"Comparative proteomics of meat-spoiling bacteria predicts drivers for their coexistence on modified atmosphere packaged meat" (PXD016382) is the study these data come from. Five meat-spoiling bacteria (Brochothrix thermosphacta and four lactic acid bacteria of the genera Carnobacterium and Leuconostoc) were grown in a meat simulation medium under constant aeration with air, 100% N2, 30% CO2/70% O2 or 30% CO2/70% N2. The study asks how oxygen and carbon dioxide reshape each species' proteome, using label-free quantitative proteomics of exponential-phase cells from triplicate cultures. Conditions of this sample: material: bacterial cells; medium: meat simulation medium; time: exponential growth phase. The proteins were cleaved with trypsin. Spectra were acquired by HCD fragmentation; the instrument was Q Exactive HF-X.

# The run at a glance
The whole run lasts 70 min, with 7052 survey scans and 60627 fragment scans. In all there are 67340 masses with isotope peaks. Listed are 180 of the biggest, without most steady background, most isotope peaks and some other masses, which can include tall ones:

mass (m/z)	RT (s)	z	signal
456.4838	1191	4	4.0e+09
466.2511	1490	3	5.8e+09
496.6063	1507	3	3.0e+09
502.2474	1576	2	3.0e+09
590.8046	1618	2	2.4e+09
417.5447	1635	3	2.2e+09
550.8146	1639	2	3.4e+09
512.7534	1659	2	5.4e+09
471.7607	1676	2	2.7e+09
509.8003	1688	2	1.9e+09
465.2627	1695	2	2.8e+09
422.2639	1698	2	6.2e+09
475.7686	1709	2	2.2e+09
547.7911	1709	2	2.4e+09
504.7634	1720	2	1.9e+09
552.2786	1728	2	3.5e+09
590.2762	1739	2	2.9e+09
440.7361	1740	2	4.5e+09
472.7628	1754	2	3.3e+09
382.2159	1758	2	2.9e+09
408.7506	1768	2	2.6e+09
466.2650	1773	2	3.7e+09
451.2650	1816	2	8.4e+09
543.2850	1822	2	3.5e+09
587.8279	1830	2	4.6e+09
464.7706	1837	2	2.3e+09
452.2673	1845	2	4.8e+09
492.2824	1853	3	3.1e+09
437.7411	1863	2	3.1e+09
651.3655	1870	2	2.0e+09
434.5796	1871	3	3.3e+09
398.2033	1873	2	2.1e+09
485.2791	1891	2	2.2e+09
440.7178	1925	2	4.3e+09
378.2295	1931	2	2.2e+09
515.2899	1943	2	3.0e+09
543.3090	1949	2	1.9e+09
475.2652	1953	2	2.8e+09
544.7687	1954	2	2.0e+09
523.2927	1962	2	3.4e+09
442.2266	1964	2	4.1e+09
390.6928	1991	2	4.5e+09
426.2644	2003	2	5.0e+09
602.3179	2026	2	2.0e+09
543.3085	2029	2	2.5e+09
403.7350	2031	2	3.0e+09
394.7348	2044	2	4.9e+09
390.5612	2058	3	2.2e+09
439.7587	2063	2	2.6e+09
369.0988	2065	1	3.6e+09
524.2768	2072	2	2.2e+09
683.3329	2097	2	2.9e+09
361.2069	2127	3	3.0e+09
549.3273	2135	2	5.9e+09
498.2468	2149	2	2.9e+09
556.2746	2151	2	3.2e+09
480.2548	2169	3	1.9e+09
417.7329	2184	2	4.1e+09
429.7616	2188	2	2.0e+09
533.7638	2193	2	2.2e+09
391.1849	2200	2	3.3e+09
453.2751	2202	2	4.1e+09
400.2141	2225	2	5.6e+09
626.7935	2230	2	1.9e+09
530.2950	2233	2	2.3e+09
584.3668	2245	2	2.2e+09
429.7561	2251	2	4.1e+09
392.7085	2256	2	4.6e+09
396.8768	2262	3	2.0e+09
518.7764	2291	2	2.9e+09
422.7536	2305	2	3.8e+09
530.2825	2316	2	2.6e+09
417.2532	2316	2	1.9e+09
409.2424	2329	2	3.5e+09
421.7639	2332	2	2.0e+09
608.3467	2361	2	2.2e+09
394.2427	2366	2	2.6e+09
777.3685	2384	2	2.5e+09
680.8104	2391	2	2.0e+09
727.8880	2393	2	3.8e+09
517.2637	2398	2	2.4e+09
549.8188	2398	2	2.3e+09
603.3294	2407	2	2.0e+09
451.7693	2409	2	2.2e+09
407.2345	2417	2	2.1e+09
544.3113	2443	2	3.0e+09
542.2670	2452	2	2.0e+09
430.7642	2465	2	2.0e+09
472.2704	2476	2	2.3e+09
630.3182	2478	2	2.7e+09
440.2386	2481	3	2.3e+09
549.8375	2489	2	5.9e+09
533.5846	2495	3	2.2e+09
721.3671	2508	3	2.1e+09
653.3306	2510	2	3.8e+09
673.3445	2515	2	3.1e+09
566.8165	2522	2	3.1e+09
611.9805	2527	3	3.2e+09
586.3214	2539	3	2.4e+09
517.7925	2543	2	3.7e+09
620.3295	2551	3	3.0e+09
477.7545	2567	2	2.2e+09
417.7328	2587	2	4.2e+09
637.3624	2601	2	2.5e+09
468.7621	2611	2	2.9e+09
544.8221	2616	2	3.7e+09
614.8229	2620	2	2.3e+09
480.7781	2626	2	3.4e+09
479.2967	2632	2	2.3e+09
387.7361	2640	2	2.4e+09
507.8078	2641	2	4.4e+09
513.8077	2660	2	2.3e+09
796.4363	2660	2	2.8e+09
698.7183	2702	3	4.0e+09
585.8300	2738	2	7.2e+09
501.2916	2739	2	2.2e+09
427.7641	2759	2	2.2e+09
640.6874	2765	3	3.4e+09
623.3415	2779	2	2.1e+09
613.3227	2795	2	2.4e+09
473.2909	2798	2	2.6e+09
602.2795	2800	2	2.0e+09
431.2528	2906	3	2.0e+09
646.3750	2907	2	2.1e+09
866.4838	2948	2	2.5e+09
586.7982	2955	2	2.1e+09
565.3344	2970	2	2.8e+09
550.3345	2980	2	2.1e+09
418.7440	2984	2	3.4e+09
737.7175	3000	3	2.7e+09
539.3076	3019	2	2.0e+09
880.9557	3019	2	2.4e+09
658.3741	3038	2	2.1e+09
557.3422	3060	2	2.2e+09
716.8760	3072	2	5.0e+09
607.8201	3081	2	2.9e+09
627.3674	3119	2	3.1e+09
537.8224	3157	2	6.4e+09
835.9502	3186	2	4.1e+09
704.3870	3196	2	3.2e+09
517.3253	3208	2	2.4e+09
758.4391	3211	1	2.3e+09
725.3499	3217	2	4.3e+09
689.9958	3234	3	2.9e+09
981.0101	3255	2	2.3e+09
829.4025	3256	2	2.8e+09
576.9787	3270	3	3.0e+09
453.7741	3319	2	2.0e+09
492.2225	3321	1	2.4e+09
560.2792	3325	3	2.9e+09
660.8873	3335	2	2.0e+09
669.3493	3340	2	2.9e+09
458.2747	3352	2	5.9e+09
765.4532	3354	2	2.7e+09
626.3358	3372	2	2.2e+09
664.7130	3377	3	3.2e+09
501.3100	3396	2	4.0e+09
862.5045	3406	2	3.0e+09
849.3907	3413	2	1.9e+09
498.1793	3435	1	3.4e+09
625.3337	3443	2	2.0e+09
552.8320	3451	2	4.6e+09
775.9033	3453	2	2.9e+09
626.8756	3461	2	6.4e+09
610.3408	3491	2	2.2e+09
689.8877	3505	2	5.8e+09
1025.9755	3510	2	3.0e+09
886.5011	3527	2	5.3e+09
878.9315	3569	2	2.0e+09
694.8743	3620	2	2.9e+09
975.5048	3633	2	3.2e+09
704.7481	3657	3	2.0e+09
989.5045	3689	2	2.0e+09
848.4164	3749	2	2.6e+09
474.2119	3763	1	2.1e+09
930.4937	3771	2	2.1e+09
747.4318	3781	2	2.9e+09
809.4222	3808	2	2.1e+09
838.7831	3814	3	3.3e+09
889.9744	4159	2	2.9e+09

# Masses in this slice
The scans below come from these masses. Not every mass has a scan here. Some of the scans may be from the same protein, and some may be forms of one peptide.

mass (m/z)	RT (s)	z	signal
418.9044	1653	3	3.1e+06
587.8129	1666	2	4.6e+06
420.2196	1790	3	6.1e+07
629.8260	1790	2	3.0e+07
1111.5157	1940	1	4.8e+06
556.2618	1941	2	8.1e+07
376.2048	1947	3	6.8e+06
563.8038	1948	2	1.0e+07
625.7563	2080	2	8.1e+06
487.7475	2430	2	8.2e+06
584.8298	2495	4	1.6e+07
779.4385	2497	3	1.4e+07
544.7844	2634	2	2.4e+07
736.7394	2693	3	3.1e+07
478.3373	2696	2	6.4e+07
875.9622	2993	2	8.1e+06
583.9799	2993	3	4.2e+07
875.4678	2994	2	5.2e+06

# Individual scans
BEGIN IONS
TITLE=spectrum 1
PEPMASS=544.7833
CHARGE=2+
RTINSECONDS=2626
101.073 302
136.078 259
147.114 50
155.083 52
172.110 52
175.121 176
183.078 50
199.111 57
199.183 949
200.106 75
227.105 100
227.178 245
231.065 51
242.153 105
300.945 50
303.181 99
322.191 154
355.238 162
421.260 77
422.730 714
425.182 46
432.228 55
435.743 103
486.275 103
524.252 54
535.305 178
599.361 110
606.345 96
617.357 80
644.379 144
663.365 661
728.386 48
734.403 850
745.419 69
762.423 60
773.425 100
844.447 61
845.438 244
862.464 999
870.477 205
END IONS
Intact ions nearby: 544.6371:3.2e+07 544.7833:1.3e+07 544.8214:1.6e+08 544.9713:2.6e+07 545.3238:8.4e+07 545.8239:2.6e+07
Candidate: DDIQIDIEK (confidence 90%)
Peaks accounted for:
  147.114 y1
  231.065 b2
  617.357 y5
  728.386 y6-NH3
  745.419 y6

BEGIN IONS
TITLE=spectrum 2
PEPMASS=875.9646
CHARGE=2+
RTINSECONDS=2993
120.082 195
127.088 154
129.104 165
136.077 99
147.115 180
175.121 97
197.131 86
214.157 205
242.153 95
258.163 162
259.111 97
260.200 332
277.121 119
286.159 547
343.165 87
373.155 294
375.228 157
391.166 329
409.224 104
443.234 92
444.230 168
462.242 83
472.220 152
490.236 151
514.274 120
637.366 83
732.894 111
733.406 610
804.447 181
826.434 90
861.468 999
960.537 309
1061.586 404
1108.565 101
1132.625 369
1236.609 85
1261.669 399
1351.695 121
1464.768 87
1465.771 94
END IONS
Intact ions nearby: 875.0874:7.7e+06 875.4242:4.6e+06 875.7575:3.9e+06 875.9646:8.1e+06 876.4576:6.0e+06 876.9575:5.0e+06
Candidate: VWIDKDENIYVDIK at M+1 (confidence 99%)
Peaks accounted for:
  129.104 y1-H2O
  136.077 immonium Y
  147.115 y1
  258.163 a2
  260.200 y2
  286.159 b2
  375.228 y3
  514.274 b4
  637.366 y5
  732.894 y12++
  1108.565 y9
  1351.695 y11
  1464.768 y12
  1465.771 y12 13C

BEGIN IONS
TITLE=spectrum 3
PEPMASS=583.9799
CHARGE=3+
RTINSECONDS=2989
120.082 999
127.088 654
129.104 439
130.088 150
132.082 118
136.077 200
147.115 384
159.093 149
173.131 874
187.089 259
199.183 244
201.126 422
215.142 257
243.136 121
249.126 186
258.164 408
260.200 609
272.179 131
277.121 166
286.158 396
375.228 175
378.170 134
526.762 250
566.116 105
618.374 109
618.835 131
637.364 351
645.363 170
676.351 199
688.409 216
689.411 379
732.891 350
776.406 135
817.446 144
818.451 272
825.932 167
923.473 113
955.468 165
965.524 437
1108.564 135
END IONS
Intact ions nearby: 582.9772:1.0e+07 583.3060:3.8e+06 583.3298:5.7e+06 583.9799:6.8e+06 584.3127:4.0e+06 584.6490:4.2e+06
Candidate: VWIDKDENIYVDIK (confidence 99%)
Peaks accounted for:
  129.104 y1-H2O
  130.088 y1-NH3
  136.077 immonium Y
  147.115 y1
  159.093 immonium W
  258.164 a2
  260.200 y2
  286.158 b2
  375.228 y3
  378.170 internal YVD
  618.835 y10++
  637.364 y5
  676.351 y11++
  732.891 y12++
  825.932 y13++
  1108.564 y9

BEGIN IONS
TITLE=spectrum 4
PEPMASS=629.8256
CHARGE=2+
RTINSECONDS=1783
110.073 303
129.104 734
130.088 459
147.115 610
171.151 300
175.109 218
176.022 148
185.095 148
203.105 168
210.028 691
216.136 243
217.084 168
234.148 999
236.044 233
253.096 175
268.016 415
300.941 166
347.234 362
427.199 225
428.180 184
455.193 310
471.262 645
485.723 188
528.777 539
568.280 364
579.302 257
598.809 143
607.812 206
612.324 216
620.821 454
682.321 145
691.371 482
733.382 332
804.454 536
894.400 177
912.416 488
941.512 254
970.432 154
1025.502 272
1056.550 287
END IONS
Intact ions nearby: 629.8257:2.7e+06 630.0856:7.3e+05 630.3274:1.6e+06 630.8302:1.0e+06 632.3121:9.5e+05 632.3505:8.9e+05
Candidate: TTDHLNTELSK (confidence 99%)
Peaks accounted for:
  110.073 immonium H
  129.104 y1-H2O
  130.088 y1-NH3
  147.115 y1
  175.109 a2
  185.095 b2-H2O
  203.105 b2
  216.136 y2-H2O
  217.084 internal TD
  234.148 y2
  253.096 internal DH
  347.234 y3
  427.199 a4
  455.193 b4
  471.262 y8++
  528.777 y9++
  568.280 b5
  579.302 y10++
  620.821 prec-H2O++
  682.321 b6
  691.371 y6
  804.454 y7
  894.400 b8-H2O
  912.416 b8
  941.512 y8
  1025.502 b9
  1056.550 y9

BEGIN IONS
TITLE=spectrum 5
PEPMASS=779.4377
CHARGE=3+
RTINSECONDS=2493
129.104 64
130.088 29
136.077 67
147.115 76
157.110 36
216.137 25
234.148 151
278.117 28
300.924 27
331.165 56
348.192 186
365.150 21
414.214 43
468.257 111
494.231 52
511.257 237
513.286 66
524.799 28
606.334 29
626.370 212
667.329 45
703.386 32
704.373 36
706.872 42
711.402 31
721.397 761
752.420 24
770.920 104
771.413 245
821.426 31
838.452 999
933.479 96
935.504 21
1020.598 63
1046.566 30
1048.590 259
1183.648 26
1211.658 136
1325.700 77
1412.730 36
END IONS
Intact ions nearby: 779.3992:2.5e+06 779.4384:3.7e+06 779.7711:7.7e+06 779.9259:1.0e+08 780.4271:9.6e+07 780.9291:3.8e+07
Candidate: not identified

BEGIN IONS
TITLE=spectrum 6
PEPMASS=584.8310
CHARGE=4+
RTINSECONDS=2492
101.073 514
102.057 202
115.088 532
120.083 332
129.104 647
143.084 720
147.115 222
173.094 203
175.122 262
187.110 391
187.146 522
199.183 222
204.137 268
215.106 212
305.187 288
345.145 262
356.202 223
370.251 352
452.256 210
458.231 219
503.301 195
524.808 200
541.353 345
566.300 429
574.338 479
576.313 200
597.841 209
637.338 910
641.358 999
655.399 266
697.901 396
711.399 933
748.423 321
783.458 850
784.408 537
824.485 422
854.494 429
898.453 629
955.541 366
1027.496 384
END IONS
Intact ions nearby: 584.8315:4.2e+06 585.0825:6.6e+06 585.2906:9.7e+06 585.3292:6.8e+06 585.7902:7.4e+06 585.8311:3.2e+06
Candidate: KLQSQQQTLSEQLIHAQTVR (confidence 99%)
Peaks accounted for:
  101.073 immonium Q
  102.057 immonium E
  175.122 y1
  345.145 internal SEQ
  356.202 y6++
  370.251 b3
  458.231 internal LSEQ
  503.301 y4
  524.808 y9-NH3++
  574.338 y5
  597.841 y10++
  641.358 y11++
  697.901 y12++
  711.399 y6
  748.423 y13++
  824.485 y7
Probable co-eluting peptide: AAENFANFTGK (2+, m/z 585.29): b2 143.084, y1 147.115, y2 204.137, y3 305.187, y4 452.256, y5 566.300, y6 637.338, y7 784.408, y8 898.453, y9 1027.496

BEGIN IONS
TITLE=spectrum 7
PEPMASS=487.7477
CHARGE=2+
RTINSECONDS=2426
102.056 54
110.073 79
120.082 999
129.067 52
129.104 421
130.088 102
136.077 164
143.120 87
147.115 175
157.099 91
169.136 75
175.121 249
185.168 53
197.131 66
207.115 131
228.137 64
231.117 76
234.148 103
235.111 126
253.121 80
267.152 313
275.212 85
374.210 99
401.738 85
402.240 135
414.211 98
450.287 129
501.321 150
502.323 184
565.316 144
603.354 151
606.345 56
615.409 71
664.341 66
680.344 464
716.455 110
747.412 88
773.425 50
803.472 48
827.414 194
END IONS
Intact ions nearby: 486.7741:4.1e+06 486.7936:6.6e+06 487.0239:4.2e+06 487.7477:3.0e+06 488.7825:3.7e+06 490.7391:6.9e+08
Candidate: FFDDFKR (confidence 99%)
Peaks accounted for:
  120.082 immonium F
  175.121 y1
  267.152 a2
  414.211 y6++
  450.287 y3
  565.316 y4
  680.344 y5
  827.414 y6

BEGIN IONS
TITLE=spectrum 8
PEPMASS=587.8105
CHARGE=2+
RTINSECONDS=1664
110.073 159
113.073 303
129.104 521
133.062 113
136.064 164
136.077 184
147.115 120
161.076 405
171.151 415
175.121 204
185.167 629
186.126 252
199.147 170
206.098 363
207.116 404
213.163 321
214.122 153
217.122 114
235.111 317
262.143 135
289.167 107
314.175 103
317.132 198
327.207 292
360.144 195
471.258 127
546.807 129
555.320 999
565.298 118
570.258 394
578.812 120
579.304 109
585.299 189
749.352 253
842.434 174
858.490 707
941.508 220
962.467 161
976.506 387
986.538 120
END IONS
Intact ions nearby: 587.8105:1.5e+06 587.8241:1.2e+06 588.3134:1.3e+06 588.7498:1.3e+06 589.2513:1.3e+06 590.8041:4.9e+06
Candidate: LVNVSDKNAQS (confidence 90%)
Peaks accounted for:
  185.167 a2
  213.163 b2
  327.207 b3
  471.258 b9++
  578.812 prec-H2O++
  579.304 prec-NH3++
  749.352 y7
  941.508 b9
  962.467 y9

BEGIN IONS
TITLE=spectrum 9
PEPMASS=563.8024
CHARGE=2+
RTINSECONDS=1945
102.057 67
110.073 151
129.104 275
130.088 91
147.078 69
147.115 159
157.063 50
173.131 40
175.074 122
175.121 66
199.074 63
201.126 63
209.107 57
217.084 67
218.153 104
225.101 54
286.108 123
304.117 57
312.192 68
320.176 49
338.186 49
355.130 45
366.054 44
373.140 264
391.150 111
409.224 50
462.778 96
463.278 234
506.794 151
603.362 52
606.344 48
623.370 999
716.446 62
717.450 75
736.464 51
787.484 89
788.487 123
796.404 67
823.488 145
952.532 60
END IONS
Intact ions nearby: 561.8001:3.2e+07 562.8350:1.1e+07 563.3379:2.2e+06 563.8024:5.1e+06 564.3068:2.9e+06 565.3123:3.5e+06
Candidate: SSESIPTHLR (confidence 99%)
Peaks accounted for:
  102.057 immonium E
  110.073 immonium H
  147.078 a2
  157.063 b2-H2O
  173.131 internal SI-CO
  175.074 b2
  175.121 y1
  199.074 internal SE-H2O
  201.126 internal SI
  217.084 internal SE
  286.108 b3-H2O
  304.117 b3
  312.192 y5++
  373.140 b4-H2O
  391.150 b4
  606.344 y5-NH3
  623.370 y5
  823.488 y7
  952.532 y8

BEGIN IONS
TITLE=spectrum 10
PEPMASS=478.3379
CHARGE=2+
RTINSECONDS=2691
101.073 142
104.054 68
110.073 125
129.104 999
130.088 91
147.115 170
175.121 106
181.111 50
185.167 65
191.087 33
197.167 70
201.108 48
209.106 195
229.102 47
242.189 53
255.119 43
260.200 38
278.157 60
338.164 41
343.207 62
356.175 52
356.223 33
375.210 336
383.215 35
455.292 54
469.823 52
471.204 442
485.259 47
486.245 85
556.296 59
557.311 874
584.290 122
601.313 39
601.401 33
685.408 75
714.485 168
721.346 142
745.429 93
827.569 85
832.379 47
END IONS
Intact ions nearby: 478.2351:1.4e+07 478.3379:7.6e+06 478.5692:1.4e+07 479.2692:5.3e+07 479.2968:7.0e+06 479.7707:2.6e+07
Candidate: unassigned

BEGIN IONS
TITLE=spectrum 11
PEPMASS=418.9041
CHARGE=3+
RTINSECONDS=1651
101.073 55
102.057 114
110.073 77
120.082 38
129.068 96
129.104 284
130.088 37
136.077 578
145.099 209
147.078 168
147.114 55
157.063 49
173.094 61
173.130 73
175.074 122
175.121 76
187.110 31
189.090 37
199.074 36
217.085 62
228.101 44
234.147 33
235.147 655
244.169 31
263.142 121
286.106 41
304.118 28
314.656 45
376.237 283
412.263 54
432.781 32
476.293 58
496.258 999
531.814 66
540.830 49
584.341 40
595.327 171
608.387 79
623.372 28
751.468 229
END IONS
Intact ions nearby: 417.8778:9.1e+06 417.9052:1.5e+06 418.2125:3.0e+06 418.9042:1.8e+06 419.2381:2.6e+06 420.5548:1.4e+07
Against scan 9, the neutral mass is about 128.10 Da heavier. Recurring here: that scan's b2 and b3. Shifted by that mass, divided by the ion's charge: scan 9's y5 to 751.468 (y6 here), y5++ to 376.237 (y6++ here).
Candidate: SSESIPTHLRK (confidence 99%)
Peaks accounted for:
  102.057 immonium E
  110.073 immonium H
  129.104 y1-H2O
  130.088 y1-NH3
  147.078 a2
  147.114 y1
  157.063 b2-H2O
  175.074 b2
  286.106 b3-H2O
  304.118 b3
  376.237 y6++
  432.781 y7++
  476.293 y8++
  531.814 y9-H2O++
  584.341 y10++
  751.468 y6

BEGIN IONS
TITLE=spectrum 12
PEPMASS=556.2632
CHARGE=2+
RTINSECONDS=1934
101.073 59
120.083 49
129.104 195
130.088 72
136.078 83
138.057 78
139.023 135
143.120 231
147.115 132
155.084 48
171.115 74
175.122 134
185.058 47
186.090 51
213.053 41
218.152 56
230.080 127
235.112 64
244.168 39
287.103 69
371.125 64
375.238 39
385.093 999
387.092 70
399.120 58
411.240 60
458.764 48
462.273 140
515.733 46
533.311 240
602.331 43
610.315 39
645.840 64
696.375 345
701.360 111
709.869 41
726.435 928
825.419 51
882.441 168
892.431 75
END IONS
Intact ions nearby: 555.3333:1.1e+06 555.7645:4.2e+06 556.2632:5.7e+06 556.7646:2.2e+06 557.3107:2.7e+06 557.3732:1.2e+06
Candidate: DNGEYASSLR (confidence 99%)
Peaks accounted for:
  136.078 immonium Y
  175.122 y1
  213.053 b2-NH3
  230.080 b2
  287.103 b3
  375.238 y3
  399.120 b4-NH3
  462.273 y4
  533.311 y5
  696.375 y6
  825.419 y7
  882.441 y8

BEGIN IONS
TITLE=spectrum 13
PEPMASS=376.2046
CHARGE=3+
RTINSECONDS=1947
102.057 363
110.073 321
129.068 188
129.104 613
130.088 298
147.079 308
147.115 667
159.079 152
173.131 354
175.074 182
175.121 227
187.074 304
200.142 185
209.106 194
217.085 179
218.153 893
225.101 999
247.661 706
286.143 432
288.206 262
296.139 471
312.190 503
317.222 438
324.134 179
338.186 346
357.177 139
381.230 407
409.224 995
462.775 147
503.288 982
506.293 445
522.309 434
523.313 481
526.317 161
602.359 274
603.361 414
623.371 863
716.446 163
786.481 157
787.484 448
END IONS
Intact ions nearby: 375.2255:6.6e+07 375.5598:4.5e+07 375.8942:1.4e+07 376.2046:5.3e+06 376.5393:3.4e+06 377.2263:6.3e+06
Same neutral mass as scan 9, in a different charge state and at about the same time. Recurring here: that scan's b2, y1, y5 and y5++.
Candidate: SSESIPTHLR (confidence 99%)
Peaks accounted for:
  102.057 immonium E
  110.073 immonium H
  147.079 a2
  175.074 b2
  175.121 y1
  288.206 y2
  312.190 y5++
  526.317 y4
  623.371 y5
Probable co-eluting peptide: ISHAIVGEVAK (3+, m/z 375.22): y1 147.115, y2 218.153, y3 317.222, b3 338.186, b4 409.224, y5 503.288, b5 522.309, y6 602.359, y8 786.481

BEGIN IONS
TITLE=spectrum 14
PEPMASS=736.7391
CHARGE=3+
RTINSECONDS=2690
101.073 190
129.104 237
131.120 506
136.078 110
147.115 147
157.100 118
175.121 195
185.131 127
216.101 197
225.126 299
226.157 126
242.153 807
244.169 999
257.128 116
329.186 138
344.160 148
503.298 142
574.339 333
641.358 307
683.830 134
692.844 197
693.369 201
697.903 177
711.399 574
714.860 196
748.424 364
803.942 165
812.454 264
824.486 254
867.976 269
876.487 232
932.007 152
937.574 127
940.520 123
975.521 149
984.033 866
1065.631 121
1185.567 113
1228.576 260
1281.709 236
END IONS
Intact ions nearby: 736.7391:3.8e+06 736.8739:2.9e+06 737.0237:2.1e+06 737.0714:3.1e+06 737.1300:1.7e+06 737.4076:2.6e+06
Relative to scan 6, this peptide measures about 128.10 Da lighter. Shared peaks include that scan's y1, y4, y5, y6, y7, y11++, y12++ and y13++. Moved by the same mass: that scan's b3 to 242.153 (b2 here).
Candidate: LQSQQQTLSEQLIHAQTVR (confidence 99%)
Peaks accounted for:
  101.073 immonium Q
  175.121 y1
  216.101 internal QS
  225.126 b2-NH3
  242.153 b2
  257.128 internal QQ
  329.186 b3
  344.160 internal QSQ
  503.298 y4
  574.339 y5
  641.358 y11++
  697.903 y12++
  711.399 y6
  748.424 y13++
  803.942 y14-NH3++
  812.454 y14++
  824.486 y7
  867.976 y15-NH3++
  876.487 y15++
  932.007 y16-NH3++
  937.574 y8
  940.520 y16++
  975.521 y17-NH3++
  984.033 y17++
  1065.631 y9
  1281.709 y11

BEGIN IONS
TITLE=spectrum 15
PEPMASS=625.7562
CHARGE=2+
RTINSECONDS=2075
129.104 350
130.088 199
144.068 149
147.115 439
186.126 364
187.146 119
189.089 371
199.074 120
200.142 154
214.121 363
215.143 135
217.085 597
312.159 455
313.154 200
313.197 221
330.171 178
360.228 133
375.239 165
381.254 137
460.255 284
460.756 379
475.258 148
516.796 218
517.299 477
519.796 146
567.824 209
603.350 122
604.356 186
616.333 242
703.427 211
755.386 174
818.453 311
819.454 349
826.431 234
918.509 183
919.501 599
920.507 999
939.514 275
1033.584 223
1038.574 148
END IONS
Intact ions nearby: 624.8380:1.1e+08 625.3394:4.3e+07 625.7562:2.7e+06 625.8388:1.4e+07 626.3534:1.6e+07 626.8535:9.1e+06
Candidate: no confident match

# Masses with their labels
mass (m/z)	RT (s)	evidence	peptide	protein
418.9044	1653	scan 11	SSESIPTHLRK	MerR family transcriptional regulator (A0AB35FVK0)
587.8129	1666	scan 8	LVNVSDKNAQS	MerR family transcriptional regulator (A0AB35FVK0)
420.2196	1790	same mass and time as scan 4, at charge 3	TTDHLNTELSK	Uncharacterized protein (A0ABS7V403)
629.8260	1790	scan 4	TTDHLNTELSK	Uncharacterized protein (A0ABS7V403)
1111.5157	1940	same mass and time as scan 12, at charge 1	DNGEYASSLR	DUF1828 domain-containing protein (A0AB35G1Z9)
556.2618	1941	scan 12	DNGEYASSLR	DUF1828 domain-containing protein (A0AB35G1Z9)
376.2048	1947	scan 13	SSESIPTHLR	MerR family transcriptional regulator (A0AB35FVK0)
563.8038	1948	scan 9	SSESIPTHLR	MerR family transcriptional regulator (A0AB35FVK0)
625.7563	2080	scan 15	unknown	-
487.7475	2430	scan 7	FFDDFKR	Uncharacterized protein (A0ABS7V403)
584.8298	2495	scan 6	KLQSQQQTLSEQLIHAQTVR	Uncharacterized protein (A0ABS7V403)
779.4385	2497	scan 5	unknown	-
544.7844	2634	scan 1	DDIQIDIEK	Uncharacterized protein (A0ABS7V403)
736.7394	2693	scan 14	LQSQQQTLSEQLIHAQTVR	Uncharacterized protein (A0ABS7V403)
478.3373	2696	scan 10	unknown	-
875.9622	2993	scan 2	VWIDKDENIYVDIK at M+1	DUF1828 domain-containing protein (A0AB35G1Z9)
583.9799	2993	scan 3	VWIDKDENIYVDIK	DUF1828 domain-containing protein (A0AB35G1Z9)
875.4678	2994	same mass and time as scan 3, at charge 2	VWIDKDENIYVDIK	DUF1828 domain-containing protein (A0AB35G1Z9)

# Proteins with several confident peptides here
- Scans 1, 4, 6, 7 and 14: 5 peptides of Uncharacterized protein (KIJ07_04465, A0ABS7V403). These scans cover residues 3-9, 23-51 and 66-76 of its 79 residues.
- Scans 2, 3 and 12: 2 peptides of DUF1828 domain-containing protein (KII88_09085, A0AB35G1Z9). These scans cover residues 36-49 and 108-117 of its 126 residues.
- Scans 8, 9, 11 and 13: 3 peptides of MerR family transcriptional regulator (KII88_00105, A0AB35FVK0). These scans cover residues 2-12 and 146-156 of its 156 residues.